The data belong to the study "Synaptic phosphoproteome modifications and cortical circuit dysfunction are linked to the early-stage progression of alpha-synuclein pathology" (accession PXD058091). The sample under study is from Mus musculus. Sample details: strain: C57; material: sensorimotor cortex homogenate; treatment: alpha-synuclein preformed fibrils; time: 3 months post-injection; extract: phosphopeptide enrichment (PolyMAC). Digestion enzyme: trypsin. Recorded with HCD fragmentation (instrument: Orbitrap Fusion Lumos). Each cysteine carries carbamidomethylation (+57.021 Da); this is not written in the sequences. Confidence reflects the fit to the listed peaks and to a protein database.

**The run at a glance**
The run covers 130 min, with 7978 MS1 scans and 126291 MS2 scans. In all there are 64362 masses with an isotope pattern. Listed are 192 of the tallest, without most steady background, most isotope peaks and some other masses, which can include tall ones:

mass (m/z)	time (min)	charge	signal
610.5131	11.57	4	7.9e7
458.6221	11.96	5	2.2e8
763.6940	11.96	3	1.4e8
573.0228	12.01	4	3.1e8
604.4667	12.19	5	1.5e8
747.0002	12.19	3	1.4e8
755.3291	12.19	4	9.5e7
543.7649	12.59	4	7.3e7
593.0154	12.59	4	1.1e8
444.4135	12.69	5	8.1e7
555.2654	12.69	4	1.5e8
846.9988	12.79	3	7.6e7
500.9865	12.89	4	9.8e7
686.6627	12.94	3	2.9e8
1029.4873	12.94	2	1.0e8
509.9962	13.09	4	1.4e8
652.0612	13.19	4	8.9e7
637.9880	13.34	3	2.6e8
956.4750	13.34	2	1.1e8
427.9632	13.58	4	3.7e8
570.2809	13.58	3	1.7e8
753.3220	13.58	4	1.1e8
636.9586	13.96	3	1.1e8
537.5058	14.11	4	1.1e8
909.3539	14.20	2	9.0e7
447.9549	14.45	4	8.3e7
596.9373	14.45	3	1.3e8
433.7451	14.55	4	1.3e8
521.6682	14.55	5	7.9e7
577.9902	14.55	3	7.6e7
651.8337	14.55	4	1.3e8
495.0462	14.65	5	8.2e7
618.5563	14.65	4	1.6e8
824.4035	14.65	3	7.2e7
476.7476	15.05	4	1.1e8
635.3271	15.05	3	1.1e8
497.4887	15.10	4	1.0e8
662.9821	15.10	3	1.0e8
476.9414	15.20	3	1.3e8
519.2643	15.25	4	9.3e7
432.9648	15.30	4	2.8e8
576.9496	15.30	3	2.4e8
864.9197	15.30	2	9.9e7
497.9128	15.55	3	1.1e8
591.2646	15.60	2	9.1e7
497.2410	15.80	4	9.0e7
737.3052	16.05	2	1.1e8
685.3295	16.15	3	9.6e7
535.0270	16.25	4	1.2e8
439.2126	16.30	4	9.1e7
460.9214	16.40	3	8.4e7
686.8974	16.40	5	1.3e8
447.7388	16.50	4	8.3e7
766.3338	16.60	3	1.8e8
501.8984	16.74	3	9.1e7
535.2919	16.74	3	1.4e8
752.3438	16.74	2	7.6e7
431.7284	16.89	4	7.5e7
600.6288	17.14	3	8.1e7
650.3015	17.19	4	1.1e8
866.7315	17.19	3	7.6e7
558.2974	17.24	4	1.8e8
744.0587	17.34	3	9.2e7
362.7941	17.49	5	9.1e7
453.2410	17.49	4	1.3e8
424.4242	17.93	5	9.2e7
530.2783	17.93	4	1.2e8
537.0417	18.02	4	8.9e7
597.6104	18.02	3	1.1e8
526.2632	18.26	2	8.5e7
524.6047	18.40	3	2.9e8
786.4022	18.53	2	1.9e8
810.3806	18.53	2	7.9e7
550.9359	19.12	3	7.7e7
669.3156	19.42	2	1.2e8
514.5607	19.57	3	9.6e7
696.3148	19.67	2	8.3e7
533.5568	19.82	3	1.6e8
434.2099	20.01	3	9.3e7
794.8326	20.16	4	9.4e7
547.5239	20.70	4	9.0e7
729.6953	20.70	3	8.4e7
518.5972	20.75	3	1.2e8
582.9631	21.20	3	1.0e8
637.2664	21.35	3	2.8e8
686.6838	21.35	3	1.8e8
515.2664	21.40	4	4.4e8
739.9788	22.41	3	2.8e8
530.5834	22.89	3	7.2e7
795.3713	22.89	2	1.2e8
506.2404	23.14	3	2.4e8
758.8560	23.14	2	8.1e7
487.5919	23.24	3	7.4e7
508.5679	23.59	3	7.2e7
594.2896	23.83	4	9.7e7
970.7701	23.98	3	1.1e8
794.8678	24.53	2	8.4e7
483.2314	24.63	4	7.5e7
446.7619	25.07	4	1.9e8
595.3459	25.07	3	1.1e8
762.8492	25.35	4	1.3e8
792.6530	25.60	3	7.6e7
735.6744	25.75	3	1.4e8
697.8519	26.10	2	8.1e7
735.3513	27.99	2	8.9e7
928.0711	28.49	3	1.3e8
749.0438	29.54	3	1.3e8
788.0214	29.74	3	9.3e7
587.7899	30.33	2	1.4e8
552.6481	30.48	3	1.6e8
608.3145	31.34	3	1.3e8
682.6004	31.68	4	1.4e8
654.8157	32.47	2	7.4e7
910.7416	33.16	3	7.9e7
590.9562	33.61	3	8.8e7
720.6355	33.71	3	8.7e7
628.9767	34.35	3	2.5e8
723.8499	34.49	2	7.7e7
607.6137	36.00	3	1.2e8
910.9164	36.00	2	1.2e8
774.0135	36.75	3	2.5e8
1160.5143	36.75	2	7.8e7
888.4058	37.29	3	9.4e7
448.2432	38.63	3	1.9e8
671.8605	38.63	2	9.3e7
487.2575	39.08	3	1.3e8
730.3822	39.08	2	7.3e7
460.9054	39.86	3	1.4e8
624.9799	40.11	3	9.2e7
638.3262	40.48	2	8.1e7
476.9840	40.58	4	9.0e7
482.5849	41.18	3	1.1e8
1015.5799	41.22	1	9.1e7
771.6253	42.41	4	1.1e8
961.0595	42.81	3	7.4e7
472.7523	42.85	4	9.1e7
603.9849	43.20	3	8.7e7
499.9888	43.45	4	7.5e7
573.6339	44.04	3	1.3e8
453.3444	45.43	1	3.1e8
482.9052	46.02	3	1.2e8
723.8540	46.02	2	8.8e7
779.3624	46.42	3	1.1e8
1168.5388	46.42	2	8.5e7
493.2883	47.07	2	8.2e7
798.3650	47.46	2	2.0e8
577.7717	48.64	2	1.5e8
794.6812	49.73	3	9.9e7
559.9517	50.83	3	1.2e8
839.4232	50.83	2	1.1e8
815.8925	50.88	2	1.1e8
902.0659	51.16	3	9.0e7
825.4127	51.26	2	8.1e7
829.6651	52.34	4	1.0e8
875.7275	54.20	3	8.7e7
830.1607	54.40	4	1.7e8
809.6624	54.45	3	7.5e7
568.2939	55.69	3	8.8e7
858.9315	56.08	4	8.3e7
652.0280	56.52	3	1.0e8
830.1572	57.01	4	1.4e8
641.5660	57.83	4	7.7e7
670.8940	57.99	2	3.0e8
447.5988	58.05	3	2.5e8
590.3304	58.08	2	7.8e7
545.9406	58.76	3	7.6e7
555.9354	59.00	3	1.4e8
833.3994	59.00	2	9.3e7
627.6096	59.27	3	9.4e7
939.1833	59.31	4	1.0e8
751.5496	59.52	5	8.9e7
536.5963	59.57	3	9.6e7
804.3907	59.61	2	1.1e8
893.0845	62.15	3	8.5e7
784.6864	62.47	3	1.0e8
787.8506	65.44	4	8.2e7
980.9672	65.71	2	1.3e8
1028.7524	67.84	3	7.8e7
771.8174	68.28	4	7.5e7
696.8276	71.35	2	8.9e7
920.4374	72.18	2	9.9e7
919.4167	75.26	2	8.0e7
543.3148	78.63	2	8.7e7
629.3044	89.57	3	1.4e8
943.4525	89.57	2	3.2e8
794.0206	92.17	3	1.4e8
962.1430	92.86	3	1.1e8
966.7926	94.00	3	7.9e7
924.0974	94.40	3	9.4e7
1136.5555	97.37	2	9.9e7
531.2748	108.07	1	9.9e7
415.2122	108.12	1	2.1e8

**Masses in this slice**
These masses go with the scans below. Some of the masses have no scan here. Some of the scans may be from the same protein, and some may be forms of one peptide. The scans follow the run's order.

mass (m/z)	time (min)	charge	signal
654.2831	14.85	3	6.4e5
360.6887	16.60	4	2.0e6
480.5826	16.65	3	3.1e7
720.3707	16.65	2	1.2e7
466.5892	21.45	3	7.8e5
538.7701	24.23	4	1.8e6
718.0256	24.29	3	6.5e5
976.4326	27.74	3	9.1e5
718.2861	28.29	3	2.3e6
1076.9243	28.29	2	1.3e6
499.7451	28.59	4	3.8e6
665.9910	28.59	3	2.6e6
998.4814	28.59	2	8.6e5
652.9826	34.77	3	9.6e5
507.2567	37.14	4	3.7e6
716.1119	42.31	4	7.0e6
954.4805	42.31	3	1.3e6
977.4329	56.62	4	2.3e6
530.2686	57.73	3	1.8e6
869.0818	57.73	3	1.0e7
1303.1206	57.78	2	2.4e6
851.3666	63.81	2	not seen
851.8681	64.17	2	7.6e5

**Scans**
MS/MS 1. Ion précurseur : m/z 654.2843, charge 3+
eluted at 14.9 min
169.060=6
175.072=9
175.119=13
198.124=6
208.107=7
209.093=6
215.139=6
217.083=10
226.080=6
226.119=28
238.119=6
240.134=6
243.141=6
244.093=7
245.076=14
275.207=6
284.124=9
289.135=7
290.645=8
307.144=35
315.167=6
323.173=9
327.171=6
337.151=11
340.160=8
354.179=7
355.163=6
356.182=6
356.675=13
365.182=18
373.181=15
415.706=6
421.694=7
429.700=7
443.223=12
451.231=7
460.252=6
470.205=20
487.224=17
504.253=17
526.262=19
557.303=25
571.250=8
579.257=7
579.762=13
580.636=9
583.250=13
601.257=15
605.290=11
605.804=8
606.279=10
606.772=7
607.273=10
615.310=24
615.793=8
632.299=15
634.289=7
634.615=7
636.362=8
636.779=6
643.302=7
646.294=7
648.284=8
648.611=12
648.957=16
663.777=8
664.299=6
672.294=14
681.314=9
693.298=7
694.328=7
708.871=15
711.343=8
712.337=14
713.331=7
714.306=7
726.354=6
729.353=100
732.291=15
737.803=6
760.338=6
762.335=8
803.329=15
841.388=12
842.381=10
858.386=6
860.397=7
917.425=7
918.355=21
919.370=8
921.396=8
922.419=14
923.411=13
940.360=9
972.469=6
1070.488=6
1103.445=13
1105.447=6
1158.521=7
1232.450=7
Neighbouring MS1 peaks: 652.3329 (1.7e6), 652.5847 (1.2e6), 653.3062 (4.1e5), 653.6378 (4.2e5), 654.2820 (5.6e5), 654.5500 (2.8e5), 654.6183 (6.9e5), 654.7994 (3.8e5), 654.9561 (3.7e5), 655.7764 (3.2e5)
Fragment annotation:
m/z 217.08: int. SE
m/z 226.08: int. EN-H2O
m/z 244.09: int. EN
m/z 307.14: y2+
m/z 356.18: b6-H2O++
m/z 356.68: b6-NH3++
m/z 365.18: b6++
m/z 373.18: b3+
m/z 429.70: b7++
m/z 470.21: y3+
m/z 487.22: b4+
m/z 571.25: b10-NH3++
m/z 579.76: b10++
m/z 601.26: y4+
m/z 606.28: b11-H2O++
m/z 606.77: b11-NH3++
m/z 607.27: b11-NH3++ isotope
m/z 615.31: b5+
m/z 648.28: prec-H2O+++
m/z 648.61: prec-NH3+++
m/z 672.29: b12-NH3++
m/z 711.34: b6-H2O+
m/z 712.34: b6-NH3+
m/z 729.35: b6+
m/z 732.29: y5+
m/z 737.80: y12++
m/z 803.33: y6+
m/z 841.39: b7-NH3+
m/z 918.36: y7+
m/z 1103.45: y9+
m/z 1158.52: b10+
m/z 1232.45: y10+
Matches:
1) RSENKNEGQDAMMYCK | 99%

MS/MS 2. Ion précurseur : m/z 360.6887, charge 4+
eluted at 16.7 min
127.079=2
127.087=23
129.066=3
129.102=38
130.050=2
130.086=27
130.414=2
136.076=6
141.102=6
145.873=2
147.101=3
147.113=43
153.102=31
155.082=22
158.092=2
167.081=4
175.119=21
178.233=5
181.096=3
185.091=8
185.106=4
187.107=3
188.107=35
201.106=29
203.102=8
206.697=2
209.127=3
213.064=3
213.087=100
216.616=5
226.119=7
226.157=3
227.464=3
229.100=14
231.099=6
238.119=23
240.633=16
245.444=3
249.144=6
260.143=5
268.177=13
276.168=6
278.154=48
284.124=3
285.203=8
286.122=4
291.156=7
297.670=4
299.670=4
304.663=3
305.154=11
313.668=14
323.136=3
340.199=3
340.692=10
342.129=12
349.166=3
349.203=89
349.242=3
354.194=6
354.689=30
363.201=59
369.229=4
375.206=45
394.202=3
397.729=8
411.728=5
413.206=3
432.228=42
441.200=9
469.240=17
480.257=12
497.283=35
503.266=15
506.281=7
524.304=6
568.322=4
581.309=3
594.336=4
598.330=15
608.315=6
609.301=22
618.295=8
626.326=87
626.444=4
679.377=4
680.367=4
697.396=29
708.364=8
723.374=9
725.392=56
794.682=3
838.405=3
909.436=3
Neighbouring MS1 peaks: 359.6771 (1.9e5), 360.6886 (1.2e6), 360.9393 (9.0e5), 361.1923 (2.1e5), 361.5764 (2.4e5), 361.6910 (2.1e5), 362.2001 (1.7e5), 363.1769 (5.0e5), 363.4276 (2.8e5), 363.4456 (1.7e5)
Fragment annotation:
m/z 127.09: int. GP-CO
m/z 129.07: int. AG
m/z 129.10: y1-H2O+
m/z 130.09: y1-NH3+
m/z 147.11: y1+
m/z 155.08: int. GP
m/z 185.09: int. PD-CO
m/z 188.11: y3++
m/z 201.11: int. PM-CO
m/z 213.09: int. PD
m/z 216.62: y4++
m/z 226.12: int. AGP
m/z 229.10: int. PM
m/z 240.63: b4-NH3++
m/z 249.14: b4++
m/z 260.14: y2-H2O+
m/z 268.18: b2-NH3+
m/z 278.15: y2+
m/z 284.12: int. PDA
m/z 285.20: b2+
m/z 286.12: int. GPM
m/z 304.66: b5-H2O++
m/z 305.15: b5-NH3++
m/z 313.67: b5++
m/z 342.13: int. PDE
m/z 354.19: b6-H2O++
m/z 354.69: b6-NH3++
m/z 363.20: b6++
m/z 375.21: y3+
m/z 411.73: b7++
m/z 432.23: y4+
m/z 441.20: int. PDEV
m/z 469.24: b8++
m/z 480.26: b4-NH3+
m/z 497.28: b4+
m/z 503.27: y5+
m/z 598.33: a5+
m/z 608.32: b5-H2O+
m/z 609.30: b5-NH3+
m/z 618.30: y6+
m/z 626.33: b5+
m/z 697.40: a6+
m/z 708.36: b6-NH3+
m/z 725.39: b6+
Matches:
1) KRPDEVPDAGPMK | 99%

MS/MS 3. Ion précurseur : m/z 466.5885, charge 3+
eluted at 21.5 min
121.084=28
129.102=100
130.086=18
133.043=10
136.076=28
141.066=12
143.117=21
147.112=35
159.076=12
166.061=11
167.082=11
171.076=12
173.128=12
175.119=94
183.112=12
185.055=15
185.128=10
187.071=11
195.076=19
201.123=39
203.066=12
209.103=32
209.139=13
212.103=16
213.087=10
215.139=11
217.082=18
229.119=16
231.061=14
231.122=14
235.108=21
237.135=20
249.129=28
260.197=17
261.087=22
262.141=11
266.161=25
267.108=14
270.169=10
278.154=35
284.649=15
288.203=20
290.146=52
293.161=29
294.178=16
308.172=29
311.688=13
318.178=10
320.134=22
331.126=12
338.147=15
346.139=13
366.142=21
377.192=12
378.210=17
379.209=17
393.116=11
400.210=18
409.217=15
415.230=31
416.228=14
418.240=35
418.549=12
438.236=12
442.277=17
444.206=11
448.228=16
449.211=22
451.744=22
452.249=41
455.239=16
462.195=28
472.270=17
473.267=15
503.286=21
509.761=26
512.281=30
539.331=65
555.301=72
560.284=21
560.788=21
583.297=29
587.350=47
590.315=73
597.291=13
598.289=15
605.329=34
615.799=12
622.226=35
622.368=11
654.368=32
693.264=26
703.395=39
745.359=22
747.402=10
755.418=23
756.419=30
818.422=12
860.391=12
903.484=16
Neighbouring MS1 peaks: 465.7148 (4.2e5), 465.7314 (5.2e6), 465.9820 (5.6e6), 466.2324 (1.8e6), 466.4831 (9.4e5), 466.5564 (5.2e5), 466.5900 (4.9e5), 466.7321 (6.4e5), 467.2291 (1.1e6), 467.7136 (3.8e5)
Fragment annotation:
m/z 129.10: y1-H2O+
m/z 130.09: y1-NH3+
m/z 147.11: y1+
m/z 209.10: b2+
m/z 294.18: y5++
m/z 308.17: b3+
m/z 455.24: b4+
m/z 473.27: y4-NH3+
m/z 583.30: b5+
m/z 587.35: y5+
Matches:
1) AHVFQIDPNTKK | 60%
Further peaks fit a co-eluting peptide: KHEAFETDFTVHKDR/4 at m/z 465.73, with y1+ 175.12, b2+ 266.16, y2+ 290.15, y3+ 418.24, y4+ 555.30, y5+ 654.37, y6+ 755.42

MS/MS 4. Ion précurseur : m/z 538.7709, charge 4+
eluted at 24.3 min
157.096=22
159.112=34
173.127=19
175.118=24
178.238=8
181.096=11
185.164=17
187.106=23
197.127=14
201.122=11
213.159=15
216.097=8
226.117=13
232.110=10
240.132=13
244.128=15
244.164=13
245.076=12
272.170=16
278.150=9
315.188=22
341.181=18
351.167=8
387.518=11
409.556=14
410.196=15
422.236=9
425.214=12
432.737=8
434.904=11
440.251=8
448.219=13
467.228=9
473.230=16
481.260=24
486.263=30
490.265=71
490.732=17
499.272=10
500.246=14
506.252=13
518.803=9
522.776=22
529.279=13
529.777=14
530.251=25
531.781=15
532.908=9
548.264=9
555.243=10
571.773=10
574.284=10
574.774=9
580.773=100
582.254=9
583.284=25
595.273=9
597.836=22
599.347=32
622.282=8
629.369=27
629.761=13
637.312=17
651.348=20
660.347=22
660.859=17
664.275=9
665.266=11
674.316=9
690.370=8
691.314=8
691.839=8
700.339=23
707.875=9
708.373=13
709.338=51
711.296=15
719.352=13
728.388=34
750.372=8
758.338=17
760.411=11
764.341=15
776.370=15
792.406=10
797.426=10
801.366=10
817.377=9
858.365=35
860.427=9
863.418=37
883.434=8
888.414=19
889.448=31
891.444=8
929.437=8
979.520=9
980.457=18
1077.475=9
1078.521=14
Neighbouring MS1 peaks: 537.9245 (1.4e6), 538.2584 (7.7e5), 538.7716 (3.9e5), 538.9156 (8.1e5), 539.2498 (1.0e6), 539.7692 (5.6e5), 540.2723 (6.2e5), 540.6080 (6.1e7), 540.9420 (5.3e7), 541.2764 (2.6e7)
Fragment annotation:
m/z 486.26: b4+
m/z 574.28: y11-H2O++
m/z 574.77: y11-NH3++
m/z 583.28: y11++
m/z 599.35: b5+
m/z 660.35: y6-H2O+
m/z 728.39: b6+
m/z 792.41: y7+
m/z 860.43: a7+
m/z 888.41: b7+
m/z 1078.52: y10+
Matches:
1) RVTELECVSSQANAVHSHK | 90%

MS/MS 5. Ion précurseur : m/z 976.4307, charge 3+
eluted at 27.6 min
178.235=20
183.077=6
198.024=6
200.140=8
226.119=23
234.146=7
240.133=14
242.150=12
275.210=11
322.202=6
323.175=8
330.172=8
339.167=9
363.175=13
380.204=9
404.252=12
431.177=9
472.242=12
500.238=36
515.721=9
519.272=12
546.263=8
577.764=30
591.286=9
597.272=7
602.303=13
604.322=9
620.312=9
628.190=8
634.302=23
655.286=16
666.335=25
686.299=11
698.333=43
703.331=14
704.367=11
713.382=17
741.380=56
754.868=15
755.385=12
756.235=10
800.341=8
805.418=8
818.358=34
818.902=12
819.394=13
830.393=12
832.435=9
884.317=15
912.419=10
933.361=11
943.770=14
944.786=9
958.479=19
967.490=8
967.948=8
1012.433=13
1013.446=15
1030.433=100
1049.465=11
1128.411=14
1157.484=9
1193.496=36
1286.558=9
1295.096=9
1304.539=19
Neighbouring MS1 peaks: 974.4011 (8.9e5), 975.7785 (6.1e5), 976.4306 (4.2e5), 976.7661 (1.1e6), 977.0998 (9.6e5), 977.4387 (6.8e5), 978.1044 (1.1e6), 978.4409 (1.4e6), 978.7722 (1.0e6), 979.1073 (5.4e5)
Fragment annotation:
m/z 226.12: int. PQ
m/z 242.15: b3+
m/z 275.21: y2+
m/z 363.18: int. PQH
m/z 404.25: y3+
m/z 500.24: int. PQHH
m/z 515.72: y9-H3PO4++
m/z 519.27: y4+
m/z 604.32: b6+
m/z 634.30: y5+
m/z 655.29: int. PPM(ox)AQN
m/z 698.33: b13++
m/z 703.33: y6-H3PO4+
m/z 713.38: a7+
m/z 741.38: b7+
m/z 754.87: b14++
m/z 818.36: y7-H3PO4+
m/z 818.90: b15++
m/z 943.77: prec-H3PO4+++
m/z 1030.43: y9-H3PO4+
m/z 1128.41: y9+
m/z 1193.50: y10-H3PO4+
Matches:
1) AGIPQHHPPM(ox)AQNLQYPDDS(ph)DDEKK | 99%

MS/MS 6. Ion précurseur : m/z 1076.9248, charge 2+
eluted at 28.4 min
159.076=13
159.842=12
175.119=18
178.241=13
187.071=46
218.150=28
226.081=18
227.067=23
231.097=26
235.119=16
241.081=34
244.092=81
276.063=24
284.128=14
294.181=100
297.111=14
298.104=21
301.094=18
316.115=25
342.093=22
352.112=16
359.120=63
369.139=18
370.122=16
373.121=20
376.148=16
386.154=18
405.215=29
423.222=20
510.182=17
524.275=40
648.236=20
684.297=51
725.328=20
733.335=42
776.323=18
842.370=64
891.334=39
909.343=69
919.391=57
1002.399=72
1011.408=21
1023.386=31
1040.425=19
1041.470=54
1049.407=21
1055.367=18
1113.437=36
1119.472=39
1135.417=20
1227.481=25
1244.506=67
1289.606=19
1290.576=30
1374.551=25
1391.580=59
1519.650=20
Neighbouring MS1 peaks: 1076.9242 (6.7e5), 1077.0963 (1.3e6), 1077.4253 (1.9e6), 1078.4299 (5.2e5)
Fragment annotation:
m/z 159.08: int. GT
m/z 226.08: b2-H2O+
m/z 227.07: b2-NH3+
m/z 231.10: int. TE
m/z 244.09: b2+
m/z 276.06: int. DC
m/z 294.18: y2+
m/z 342.09: b3-NH3+
m/z 359.12: b3+
m/z 405.22: y3-H2O+
m/z 423.22: y3+
m/z 524.28: y4+
m/z 684.30: y5+
m/z 842.37: y7+
m/z 891.33: b7-H2O+
m/z 909.34: b7+
m/z 1002.40: y8+
m/z 1023.39: b8+
m/z 1113.44: y9-NH3+
m/z 1227.48: y10-NH3+
m/z 1244.51: y10+
m/z 1374.55: y11-NH3+
m/z 1391.58: y11+
m/z 1519.65: y12+
Matches:
1) DQDCDKFNQCGTCTEFK | 99%

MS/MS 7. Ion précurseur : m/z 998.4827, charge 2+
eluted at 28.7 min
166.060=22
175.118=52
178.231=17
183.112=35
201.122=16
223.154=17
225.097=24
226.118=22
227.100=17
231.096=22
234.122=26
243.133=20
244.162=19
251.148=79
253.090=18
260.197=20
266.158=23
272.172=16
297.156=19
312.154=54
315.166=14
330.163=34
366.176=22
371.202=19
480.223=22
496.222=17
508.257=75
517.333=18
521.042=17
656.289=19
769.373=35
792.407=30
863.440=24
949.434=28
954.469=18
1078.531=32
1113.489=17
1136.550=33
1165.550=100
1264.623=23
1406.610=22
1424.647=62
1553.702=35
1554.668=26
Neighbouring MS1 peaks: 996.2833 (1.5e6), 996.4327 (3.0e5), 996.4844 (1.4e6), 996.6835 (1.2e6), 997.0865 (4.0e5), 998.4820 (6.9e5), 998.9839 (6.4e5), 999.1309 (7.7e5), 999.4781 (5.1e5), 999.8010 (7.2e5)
Against scan 4, the neutral mass is about 156.10 Da lighter. Shared peaks include that scan's y7+ and y10+. Moved by the same mass: scan 4's b4+ to 330.16 (b3+ here).
Fragment annotation:
m/z 183.11: b2-H2O+
m/z 201.12: b2+
m/z 225.10: int. HS
m/z 231.10: int. TE
m/z 243.13: int. EL
m/z 266.16: y2-H2O+
m/z 312.15: b3-H2O+
m/z 330.16: b3+
m/z 371.20: y3+
m/z 508.26: y4+
m/z 792.41: y7+
m/z 863.44: y8+
m/z 1078.53: y10+
m/z 1165.55: y11+
m/z 1264.62: y12+
m/z 1424.65: y13+
m/z 1553.70: y14+
Matches:
1) VTELECVSSQANAVHSHK | 99%

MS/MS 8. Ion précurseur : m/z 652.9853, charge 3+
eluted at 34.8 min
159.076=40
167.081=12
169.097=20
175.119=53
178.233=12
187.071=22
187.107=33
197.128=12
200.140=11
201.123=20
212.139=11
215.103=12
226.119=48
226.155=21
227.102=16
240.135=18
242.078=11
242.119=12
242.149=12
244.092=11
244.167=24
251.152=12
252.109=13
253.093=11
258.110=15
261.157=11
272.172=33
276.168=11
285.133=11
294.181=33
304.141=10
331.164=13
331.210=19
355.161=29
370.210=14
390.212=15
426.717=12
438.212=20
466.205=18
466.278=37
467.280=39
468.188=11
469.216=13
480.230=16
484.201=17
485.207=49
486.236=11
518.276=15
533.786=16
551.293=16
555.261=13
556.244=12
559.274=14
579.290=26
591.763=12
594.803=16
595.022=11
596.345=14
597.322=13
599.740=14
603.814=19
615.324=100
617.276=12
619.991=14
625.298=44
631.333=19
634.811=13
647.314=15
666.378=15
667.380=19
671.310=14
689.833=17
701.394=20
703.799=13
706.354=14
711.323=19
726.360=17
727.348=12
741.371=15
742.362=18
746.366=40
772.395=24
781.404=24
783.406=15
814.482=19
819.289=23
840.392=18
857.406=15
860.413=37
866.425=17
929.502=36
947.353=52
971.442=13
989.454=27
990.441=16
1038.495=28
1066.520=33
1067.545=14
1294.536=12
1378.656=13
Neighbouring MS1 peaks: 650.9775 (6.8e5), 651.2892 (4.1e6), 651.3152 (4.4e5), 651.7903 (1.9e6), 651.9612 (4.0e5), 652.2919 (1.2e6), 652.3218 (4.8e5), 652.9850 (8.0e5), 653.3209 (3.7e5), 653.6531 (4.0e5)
Fragment annotation:
m/z 187.11: a2+
m/z 215.10: b2+
m/z 294.18: y2+
m/z 390.21: int. FNK
m/z 438.21: a4+
m/z 466.21: b4+
m/z 469.22: int. PSHF
m/z 518.28: y4+
m/z 551.29: a5+
m/z 559.27: y9++
m/z 579.29: b5+
m/z 597.32: y5-H2O+
m/z 615.32: y5+
m/z 647.31: prec-NH3+++
m/z 689.83: y11++
m/z 726.36: b6+
m/z 746.37: y6+
m/z 840.39: b7+
m/z 860.41: y7+
m/z 971.44: y8-H2O+
m/z 989.45: y8+
m/z 1378.66: y11+
Matches:
1) VDNHLFNKENMPSHFK | 99%

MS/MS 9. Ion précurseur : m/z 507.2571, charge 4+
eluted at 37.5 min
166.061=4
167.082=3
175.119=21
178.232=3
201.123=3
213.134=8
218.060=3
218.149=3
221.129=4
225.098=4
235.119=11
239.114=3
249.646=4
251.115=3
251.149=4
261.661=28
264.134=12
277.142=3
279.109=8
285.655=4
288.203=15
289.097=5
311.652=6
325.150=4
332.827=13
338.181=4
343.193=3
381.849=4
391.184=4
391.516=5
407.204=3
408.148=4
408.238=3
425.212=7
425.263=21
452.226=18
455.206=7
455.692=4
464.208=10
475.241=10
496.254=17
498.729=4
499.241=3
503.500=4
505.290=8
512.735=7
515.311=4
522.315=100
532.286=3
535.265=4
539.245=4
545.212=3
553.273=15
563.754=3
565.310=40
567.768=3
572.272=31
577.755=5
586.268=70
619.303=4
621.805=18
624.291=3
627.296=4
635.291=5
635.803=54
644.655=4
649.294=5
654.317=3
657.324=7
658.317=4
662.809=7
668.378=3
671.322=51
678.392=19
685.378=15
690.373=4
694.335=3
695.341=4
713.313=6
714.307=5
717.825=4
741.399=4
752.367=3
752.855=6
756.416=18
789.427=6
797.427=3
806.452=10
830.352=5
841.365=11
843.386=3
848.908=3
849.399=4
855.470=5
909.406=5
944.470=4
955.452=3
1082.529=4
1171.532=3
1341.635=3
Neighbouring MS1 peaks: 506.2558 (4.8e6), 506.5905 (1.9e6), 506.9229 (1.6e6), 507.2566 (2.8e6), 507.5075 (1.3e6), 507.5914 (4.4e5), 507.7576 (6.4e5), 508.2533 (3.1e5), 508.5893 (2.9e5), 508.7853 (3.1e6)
Fragment annotation:
m/z 175.12: y1+
m/z 213.13: y3++
m/z 261.66: y4++
m/z 288.20: y2+
m/z 343.19: y5++
m/z 408.24: y3-NH3+
m/z 425.26: y3+
m/z 505.29: y4-NH3+
m/z 522.32: y4+
m/z 662.81: b11-NH3++
m/z 671.32: b11++
m/z 685.38: y5+
m/z 752.86: b12++
m/z 1341.64: b11+
Matches:
1) ARLYFRSGQ(deam)TCYPHIR | 35%
2) ARLYFRSGQ(deam)TCYHPIR | 25%

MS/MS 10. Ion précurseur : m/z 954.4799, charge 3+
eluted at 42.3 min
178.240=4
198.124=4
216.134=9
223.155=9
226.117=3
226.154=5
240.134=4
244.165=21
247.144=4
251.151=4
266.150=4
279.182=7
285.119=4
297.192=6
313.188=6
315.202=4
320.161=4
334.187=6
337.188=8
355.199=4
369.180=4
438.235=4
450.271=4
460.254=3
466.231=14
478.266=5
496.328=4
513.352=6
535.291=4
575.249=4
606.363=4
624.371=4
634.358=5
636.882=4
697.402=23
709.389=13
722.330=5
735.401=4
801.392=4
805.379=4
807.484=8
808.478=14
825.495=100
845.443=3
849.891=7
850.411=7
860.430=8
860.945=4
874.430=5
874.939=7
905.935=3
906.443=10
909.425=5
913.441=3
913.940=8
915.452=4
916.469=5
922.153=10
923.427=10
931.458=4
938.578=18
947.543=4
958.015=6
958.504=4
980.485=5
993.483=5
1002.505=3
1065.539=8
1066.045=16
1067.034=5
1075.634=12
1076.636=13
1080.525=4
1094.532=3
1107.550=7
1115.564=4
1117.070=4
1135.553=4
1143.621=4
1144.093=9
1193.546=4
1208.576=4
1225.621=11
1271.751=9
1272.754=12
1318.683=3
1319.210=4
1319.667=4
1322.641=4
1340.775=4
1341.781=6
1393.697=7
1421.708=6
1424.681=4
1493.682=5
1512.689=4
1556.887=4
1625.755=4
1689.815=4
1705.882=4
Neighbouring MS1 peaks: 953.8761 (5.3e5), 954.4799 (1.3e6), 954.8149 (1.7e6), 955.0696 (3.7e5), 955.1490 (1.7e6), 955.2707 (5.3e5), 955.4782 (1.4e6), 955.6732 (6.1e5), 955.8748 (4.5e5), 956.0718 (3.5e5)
Fragment annotation:
m/z 198.12: b2-H2O+
m/z 216.13: b2+
m/z 297.19: b3-H2O+
m/z 315.20: b3+
m/z 320.16: int. VYG
m/z 334.19: int. PVH
m/z 450.27: a4+
m/z 460.25: b4-H2O+
m/z 478.27: b4+
m/z 496.33: y4-NH3+
m/z 513.35: y4+
m/z 535.29: b5+
m/z 606.36: a6+
m/z 624.37: y5-NH3+
m/z 634.36: b6+
m/z 735.40: b7+
m/z 807.48: y7-H2O+
m/z 808.48: y7-NH3+
m/z 825.50: y7+
m/z 913.44: b17-H3PO4++
m/z 938.58: y8+
m/z 1065.54: y19-H3PO4++
m/z 1066.05: y19-H3PO4++ isotope
m/z 1075.63: y9+
m/z 1076.64: y9+ isotope
m/z 1080.53: b10+
m/z 1208.58: b11+
m/z 1271.75: y11+
m/z 1272.75: y11+ isotope
m/z 1340.78: y12-H3PO4+
m/z 1341.78: y12-H3PO4+ isotope
m/z 1421.71: y12-NH3+
Matches:
1) KSVYGVTDETQSQS(ph)PVHIPSQPIRK | 90%
2) KSVYGVTDETQS(ph)QSPVHIPSQPIRK | 10%

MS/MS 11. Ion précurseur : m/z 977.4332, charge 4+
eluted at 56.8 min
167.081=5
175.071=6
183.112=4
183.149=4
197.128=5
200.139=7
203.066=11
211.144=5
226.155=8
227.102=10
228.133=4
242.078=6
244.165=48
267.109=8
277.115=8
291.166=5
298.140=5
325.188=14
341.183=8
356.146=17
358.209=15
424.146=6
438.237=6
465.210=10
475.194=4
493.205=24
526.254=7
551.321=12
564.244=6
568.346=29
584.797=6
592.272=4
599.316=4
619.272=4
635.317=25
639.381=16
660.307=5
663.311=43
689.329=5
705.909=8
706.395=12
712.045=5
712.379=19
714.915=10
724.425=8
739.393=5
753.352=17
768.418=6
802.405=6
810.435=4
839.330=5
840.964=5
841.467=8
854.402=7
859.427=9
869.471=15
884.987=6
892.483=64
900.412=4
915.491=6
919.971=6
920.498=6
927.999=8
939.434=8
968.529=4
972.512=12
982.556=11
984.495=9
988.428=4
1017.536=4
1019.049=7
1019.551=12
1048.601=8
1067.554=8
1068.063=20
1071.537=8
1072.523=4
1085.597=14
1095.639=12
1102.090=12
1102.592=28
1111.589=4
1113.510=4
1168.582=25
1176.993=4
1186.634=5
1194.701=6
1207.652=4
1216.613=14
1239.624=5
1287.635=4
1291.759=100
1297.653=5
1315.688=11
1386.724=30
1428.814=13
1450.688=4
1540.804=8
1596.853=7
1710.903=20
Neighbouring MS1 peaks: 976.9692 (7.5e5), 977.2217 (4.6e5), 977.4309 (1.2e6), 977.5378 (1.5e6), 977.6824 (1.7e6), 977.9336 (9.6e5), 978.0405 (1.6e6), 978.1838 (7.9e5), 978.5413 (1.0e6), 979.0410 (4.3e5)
Fragment annotation:
m/z 175.07: a2+
m/z 203.07: b2+
m/z 242.08: b3-H2O+
m/z 291.17: y3+
m/z 438.24: y4+
m/z 551.32: y5+
m/z 584.80: y12++
m/z 739.39: y7+
m/z 810.44: y8+
m/z 859.43: y18-H2O++
m/z 984.50: y10+
m/z 1071.54: y11+
m/z 1168.58: y12+
m/z 1239.62: y13+
Matches:
1) DSGQPEDLSHCPMEEDSEKPAEAQAPSSSATSLFSGK | 90%
Further peaks fit a co-eluting peptide: VAPEEHPVLLTEAPLNPK/2 at m/z 977.54, with y2+ 244.17, y3+ 358.21, b5+ 526.25, y5+ 568.35, y6+ 639.38, b6+ 663.31, y8+ 869.47, b9+ 972.51, y9+ 982.56, b10+ 1085.60, y10+ 1095.64, y12+ 1291.76, b12+ 1315.69, b13+ 1386.72, y13+ 1428.81, b16+ 1710.90

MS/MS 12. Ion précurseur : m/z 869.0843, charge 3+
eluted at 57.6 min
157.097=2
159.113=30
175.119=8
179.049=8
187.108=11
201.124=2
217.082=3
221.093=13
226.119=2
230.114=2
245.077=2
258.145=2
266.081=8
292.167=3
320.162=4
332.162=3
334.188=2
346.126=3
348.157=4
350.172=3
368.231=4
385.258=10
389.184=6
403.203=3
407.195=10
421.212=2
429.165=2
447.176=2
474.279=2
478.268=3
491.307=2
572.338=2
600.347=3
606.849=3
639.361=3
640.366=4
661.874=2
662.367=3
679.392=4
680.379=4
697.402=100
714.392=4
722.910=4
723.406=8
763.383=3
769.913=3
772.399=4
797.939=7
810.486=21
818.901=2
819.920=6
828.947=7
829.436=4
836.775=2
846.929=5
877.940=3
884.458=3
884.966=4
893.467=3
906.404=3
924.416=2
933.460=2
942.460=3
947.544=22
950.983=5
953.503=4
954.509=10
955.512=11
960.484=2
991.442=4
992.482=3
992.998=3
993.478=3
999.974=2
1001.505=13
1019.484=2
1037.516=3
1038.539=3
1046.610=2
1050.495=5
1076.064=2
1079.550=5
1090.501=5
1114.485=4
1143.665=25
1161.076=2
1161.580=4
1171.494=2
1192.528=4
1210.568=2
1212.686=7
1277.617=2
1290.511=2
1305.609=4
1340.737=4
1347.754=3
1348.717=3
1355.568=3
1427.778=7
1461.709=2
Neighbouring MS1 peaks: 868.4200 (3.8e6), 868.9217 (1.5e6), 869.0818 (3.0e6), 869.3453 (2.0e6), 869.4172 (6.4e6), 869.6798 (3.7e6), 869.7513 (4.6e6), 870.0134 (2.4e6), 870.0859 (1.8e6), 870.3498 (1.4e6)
Fragment annotation:
m/z 157.10: int. GV
m/z 159.11: a2+
m/z 175.12: y1+
m/z 187.11: b2+
m/z 201.12: int. VT
m/z 217.08: int. TD
m/z 221.09: int. YG
m/z 226.12: int. QP
m/z 230.11: int. TQ
m/z 245.08: int. DE
m/z 258.15: int. GVT
m/z 292.17: y5-NH3++
m/z 320.16: int. VYG
m/z 332.16: b3-H2O+
m/z 334.19: int. PVH
m/z 346.13: int. TDE
m/z 350.17: b3+
m/z 368.23: y3-NH3+
m/z 385.26: y3+
m/z 389.18: b4-H2O+
m/z 407.20: b4+
m/z 421.21: int. YGVT
m/z 447.18: int. TDET
m/z 474.28: y8++
m/z 572.34: y10++
m/z 600.35: y5+
m/z 606.85: y11-H3PO4++
m/z 679.39: y6-H2O+
m/z 680.38: y6-NH3+
m/z 697.40: y6+
m/z 714.39: y13-H3PO4++
m/z 763.38: y13++
m/z 810.49: y7+
m/z 818.90: y14-NH3++
m/z 828.95: y15-H3PO4++
m/z 877.94: y15++
m/z 893.47: y16-H3PO4++
m/z 933.46: y16-H2O++
m/z 942.46: y16++
m/z 947.54: y8+
m/z 950.98: y17-H3PO4++
m/z 999.97: y17++
m/z 1001.51: y18-H3PO4++
m/z 1046.61: y9+
m/z 1050.50: y18++
m/z 1079.55: y20-H3PO4++
m/z 1143.67: y10+
m/z 1161.08: y21-H3PO4++
m/z 1161.58: y21-H3PO4++ isotope
m/z 1212.69: y11-H3PO4+
m/z 1340.74: y12-H3PO4+
m/z 1427.78: y13-H3PO4+
Matches:
1) SVYGVTDETQSQS(ph)PVHIPSQPIR | 99%

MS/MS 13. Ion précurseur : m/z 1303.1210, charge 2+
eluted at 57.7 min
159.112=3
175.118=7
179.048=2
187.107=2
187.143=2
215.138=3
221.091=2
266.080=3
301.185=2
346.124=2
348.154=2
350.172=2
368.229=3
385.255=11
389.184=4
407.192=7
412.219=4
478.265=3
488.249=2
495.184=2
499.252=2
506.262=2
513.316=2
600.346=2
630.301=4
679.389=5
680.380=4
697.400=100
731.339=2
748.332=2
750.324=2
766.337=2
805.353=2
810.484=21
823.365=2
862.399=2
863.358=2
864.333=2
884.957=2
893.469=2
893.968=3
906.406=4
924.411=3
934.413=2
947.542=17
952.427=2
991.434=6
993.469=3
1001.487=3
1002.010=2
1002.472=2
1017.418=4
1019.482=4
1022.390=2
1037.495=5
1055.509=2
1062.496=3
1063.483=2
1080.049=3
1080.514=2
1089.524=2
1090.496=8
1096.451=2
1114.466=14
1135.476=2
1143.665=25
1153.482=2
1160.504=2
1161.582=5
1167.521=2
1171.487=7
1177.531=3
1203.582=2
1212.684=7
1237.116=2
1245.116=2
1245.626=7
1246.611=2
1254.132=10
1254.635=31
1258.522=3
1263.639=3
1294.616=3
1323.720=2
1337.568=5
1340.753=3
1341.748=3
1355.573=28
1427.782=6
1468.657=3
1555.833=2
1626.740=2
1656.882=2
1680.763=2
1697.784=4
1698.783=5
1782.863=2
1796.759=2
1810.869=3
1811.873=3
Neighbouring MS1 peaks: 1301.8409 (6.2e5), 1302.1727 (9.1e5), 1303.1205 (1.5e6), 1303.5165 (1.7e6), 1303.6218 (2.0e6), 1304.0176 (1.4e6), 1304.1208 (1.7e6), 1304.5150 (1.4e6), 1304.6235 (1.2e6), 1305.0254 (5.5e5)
The same neutral mass as scan 12, in a different charge state and at about the same time. Shared peaks include scan 12's b4+, y1+, y3+, y5+, y6+, y7+, y8+ and y10+.
Fragment annotation:
m/z 159.11: a2+
m/z 175.12: y1+
m/z 187.11: b2+
m/z 221.09: int. YG
m/z 346.12: int. TDE
m/z 350.17: b3+
m/z 368.23: y3-NH3+
m/z 385.26: y3+
m/z 389.18: b4-H2O+
m/z 407.19: b4+
m/z 478.27: a5+
m/z 488.25: b5-H2O+
m/z 506.26: b5+
m/z 513.32: y4+
m/z 600.35: y5+
m/z 679.39: y6-H2O+
m/z 697.40: y6+
m/z 810.48: y7+
m/z 893.47: y16-H3PO4++
m/z 893.97: y16-H3PO4++ isotope
m/z 934.41: b9-H2O+
m/z 947.54: y8+
m/z 952.43: b9+
m/z 1143.67: y10+
m/z 1167.52: b11+
m/z 1212.68: y11-H3PO4+
m/z 1254.13: prec-H3PO4++
m/z 1294.62: prec-NH3++
m/z 1340.75: y12-H3PO4+
m/z 1341.75: y12-H3PO4+ isotope
m/z 1427.78: y13-H3PO4+
m/z 1555.83: y14-H3PO4+
m/z 1656.88: y15-H3PO4+
m/z 1697.78: b16-H3PO4+
m/z 1698.78: b16-H3PO4+ isotope
m/z 1810.87: b17-H3PO4+
m/z 1811.87: b17-H3PO4+ isotope
Matches:
1) SVYGVTDETQSQS(ph)PVHIPSQPIR | 98%

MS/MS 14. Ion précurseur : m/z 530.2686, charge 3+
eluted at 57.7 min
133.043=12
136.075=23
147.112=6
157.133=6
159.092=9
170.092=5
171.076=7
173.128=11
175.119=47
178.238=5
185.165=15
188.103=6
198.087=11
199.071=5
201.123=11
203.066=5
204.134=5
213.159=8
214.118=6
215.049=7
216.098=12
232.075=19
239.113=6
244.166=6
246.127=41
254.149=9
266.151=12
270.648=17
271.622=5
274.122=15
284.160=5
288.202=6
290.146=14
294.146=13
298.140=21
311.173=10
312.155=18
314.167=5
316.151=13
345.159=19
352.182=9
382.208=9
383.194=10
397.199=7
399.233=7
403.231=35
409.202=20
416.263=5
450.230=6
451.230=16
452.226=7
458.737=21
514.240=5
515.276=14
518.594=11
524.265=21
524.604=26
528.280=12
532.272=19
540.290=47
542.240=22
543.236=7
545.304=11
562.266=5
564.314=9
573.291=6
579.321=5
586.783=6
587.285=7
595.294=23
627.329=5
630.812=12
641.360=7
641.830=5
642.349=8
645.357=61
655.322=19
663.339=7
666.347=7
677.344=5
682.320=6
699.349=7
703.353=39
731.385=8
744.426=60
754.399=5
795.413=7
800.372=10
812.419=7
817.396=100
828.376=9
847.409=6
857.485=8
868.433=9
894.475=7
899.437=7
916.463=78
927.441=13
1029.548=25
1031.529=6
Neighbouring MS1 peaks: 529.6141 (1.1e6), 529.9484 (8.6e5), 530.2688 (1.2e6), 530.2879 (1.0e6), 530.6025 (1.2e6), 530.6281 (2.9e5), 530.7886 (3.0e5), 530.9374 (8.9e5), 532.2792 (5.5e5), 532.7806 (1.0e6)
Fragment annotation:
m/z 133.04: C(cam) immonium
m/z 136.08: Y immonium
m/z 173.13: int. SL-CO
m/z 175.12: y1+
m/z 185.17: int. IV-CO
m/z 188.10: a2+
m/z 198.09: b2-H2O+
m/z 199.07: b2-NH3+
m/z 201.12: int. SL
m/z 213.16: int. IV
m/z 214.12: int. VN
m/z 216.10: b2+
m/z 232.08: int. AC
m/z 246.13: int. CI-CO
m/z 270.65: y4++
m/z 274.12: int. CI
m/z 290.15: y2+
m/z 311.17: b3-H2O+
m/z 312.16: b3-NH3+
m/z 345.16: int. LAC
m/z 352.18: y5++
m/z 382.21: b4-H2O+
m/z 383.19: b4-NH3+
m/z 403.23: y3+
m/z 409.20: y6++
m/z 458.74: y7++
m/z 514.24: int. VNYH
m/z 515.28: y8++
m/z 524.27: prec-H2O+++
m/z 524.60: prec-H2O+++ isotope
m/z 540.29: y4+
m/z 542.24: b5-H2O+
m/z 586.78: y9-NH3++
m/z 587.29: y9-NH3++ isotope
m/z 595.29: y9++
m/z 630.81: y10++
m/z 655.32: b6-H2O+
m/z 703.35: y5+
m/z 754.40: b7-H2O+
m/z 800.37: y6-NH3+
m/z 817.40: y6+
m/z 868.43: b8-H2O+
m/z 899.44: y7-NH3+
m/z 916.46: y7+
m/z 1029.55: y8+
Matches:
1) QSLACIVNYHLDR | 99%

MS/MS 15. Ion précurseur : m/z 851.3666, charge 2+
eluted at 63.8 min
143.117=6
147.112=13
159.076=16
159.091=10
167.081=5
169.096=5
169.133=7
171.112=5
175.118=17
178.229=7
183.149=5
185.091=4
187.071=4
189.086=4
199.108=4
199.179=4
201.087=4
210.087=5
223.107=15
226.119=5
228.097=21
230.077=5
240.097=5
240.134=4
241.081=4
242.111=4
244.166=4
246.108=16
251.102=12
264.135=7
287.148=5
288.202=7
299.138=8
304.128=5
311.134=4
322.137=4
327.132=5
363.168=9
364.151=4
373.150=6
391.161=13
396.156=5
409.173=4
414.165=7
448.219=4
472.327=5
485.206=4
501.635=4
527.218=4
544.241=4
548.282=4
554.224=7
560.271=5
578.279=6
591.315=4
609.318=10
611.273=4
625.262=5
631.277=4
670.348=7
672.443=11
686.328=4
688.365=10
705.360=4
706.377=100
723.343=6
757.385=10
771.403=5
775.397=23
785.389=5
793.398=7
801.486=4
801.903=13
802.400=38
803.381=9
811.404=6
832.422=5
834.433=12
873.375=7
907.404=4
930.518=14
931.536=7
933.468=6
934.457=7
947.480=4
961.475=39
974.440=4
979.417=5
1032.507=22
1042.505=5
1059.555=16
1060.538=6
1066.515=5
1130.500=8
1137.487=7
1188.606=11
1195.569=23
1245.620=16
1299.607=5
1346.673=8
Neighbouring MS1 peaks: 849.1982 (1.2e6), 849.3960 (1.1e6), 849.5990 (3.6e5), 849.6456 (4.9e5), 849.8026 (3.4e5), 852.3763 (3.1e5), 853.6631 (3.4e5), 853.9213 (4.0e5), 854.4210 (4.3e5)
Fragment annotation:
m/z 147.11: y1+
m/z 159.08: b2+
m/z 159.09: W immonium
m/z 171.11: int. PT-CO
m/z 199.11: int. PT
m/z 223.11: int. SY-CO
m/z 228.10: b3-H2O+
m/z 246.11: b3+
m/z 251.10: int. SY
m/z 299.14: int. YY-CO
m/z 304.13: int. ASY-H2O
m/z 322.14: int. ASY
m/z 327.13: int. YY
m/z 391.16: b4-H2O+
m/z 396.16: int. SYY-H2O
m/z 409.17: b4+
m/z 414.17: int. SYY
m/z 485.21: int. ASYY
m/z 554.22: b5-H2O+
m/z 560.27: int. PPTTY
m/z 591.32: y5-H2O+
m/z 609.32: y5+
m/z 625.26: b6-H2O+
m/z 688.37: y6-H2O+
m/z 706.38: y6+
m/z 723.34: y12-H3PO4++
m/z 775.40: y7-H3PO4+
m/z 873.38: y7+
m/z 961.48: y8-H3PO4+
m/z 1032.51: y9-H3PO4+
m/z 1130.50: y9+
m/z 1195.57: y10-H3PO4+
Matches:
1) SASYYAWS(ph)PPTTYK | 99%

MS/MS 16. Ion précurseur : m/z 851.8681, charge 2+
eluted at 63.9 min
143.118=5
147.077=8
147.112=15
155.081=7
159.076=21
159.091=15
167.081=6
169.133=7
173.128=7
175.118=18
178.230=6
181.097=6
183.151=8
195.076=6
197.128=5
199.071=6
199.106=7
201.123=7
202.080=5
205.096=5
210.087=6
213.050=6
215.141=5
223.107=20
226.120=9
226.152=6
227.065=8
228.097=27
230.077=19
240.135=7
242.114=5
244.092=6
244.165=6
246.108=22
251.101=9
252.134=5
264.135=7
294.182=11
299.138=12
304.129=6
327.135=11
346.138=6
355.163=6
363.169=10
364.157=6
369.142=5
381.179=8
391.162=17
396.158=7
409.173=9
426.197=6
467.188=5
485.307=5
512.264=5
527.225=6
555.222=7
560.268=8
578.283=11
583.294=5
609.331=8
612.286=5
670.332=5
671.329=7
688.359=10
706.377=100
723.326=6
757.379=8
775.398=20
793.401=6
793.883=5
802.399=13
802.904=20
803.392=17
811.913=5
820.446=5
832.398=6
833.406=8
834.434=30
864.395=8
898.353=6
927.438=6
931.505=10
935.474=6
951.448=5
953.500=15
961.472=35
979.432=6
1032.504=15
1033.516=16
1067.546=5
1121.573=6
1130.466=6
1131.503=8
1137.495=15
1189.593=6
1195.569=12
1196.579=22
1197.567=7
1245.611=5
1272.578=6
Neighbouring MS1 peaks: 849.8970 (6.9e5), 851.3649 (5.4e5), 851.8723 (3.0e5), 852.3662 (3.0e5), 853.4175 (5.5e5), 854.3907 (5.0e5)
Fragment annotation:
m/z 147.11: y1+
m/z 159.08: b2+
m/z 159.09: W immonium
m/z 228.10: b3-H2O+
m/z 246.11: b3+
m/z 381.18: a4+
m/z 391.16: b4-H2O+
m/z 409.17: b4+
m/z 512.26: y4+
m/z 560.27: int. PPTTY
m/z 609.33: y5+
m/z 688.36: y6-H2O+
m/z 706.38: y6+
m/z 775.40: y7-H3PO4+
m/z 961.47: y8-H3PO4+
m/z 1032.50: y9-H3PO4+
m/z 1033.52: y9-H3PO4+ isotope
m/z 1195.57: y10-H3PO4+
m/z 1196.58: y10-H3PO4+ isotope
Matches:
1) SASYYAWS(ph)PPTTYK selected as M+1 | 95%

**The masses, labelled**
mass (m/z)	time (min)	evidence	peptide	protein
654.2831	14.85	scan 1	RSENKNEGQDAMMYCK	Nptn
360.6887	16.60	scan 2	KRPDEVPDAGPMK	a variant or close relative of Nptn
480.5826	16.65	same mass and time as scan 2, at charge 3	KRPDEVPDAGPMK	a variant or close relative of Nptn
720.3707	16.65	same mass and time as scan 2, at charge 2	KRPDEVPDAGPMK	a variant or close relative of Nptn
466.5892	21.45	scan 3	AHVFQIDPNTKK (uncertain)	Homer1, if the peptide is right
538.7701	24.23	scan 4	RVTELECVSSQANAVHSHK	Homer1
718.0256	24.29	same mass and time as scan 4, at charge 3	RVTELECVSSQANAVHSHK	Homer1
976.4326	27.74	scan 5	AGIPQHHPPM(ox)AQNLQYPDDS(ph)DDEKK	Nectin1
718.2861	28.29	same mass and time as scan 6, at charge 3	DQDCDKFNQCGTCTEFK	Ctsz
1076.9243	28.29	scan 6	DQDCDKFNQCGTCTEFK	Ctsz
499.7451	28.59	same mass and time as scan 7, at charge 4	VTELECVSSQANAVHSHK	Homer1
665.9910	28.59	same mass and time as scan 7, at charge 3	VTELECVSSQANAVHSHK	Homer1
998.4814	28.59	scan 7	VTELECVSSQANAVHSHK	Homer1
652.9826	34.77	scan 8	VDNHLFNKENMPSHFK	Pip4k2a
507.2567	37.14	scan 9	ARLYFRSGQ(deam)TCYPHIR (only a guess)	-
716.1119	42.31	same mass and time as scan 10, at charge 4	KSVYGVTDETQSQS(ph)PVHIPSQPIRK (site uncertain)	Rgs6
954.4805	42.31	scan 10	KSVYGVTDETQSQS(ph)PVHIPSQPIRK (site uncertain)	Rgs6
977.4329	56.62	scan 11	DSGQPEDLSHCPMEEDSEKPAEAQAPSSSATSLFSGK	Adar
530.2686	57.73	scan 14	QSLACIVNYHLDR	Nectin1
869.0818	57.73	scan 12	SVYGVTDETQSQS(ph)PVHIPSQPIR	Rgs6
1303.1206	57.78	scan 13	SVYGVTDETQSQS(ph)PVHIPSQPIR	Rgs6
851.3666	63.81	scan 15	SASYYAWS(ph)PPTTYK	Ildr2
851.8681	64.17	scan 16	SASYYAWS(ph)PPTTYK selected as M+1	Ildr2

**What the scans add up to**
- Scans 1 and 2: 2 peptides of Neuroplastin (Nptn, P97300) or of its close relatives.
- Scans 4 and 7: 2 peptides of Homer protein homolog 1 (Homer1, Q9Z2Y3). These scans cover residues 240-258 of its 366 residues. Scan 3 may belong here too.
- Scans 5 and 14: 2 peptides of Nectin-1 (Nectin1, Q9JKF6). These scans cover residues 222-234 and 402-426 of its 515 residues.
- Scans 10, 12 and 13: 2 peptides of Regulator of G-protein signaling 6 (Rgs6, Q9Z2H2). These scans cover residues 231-255 of its 472 residues.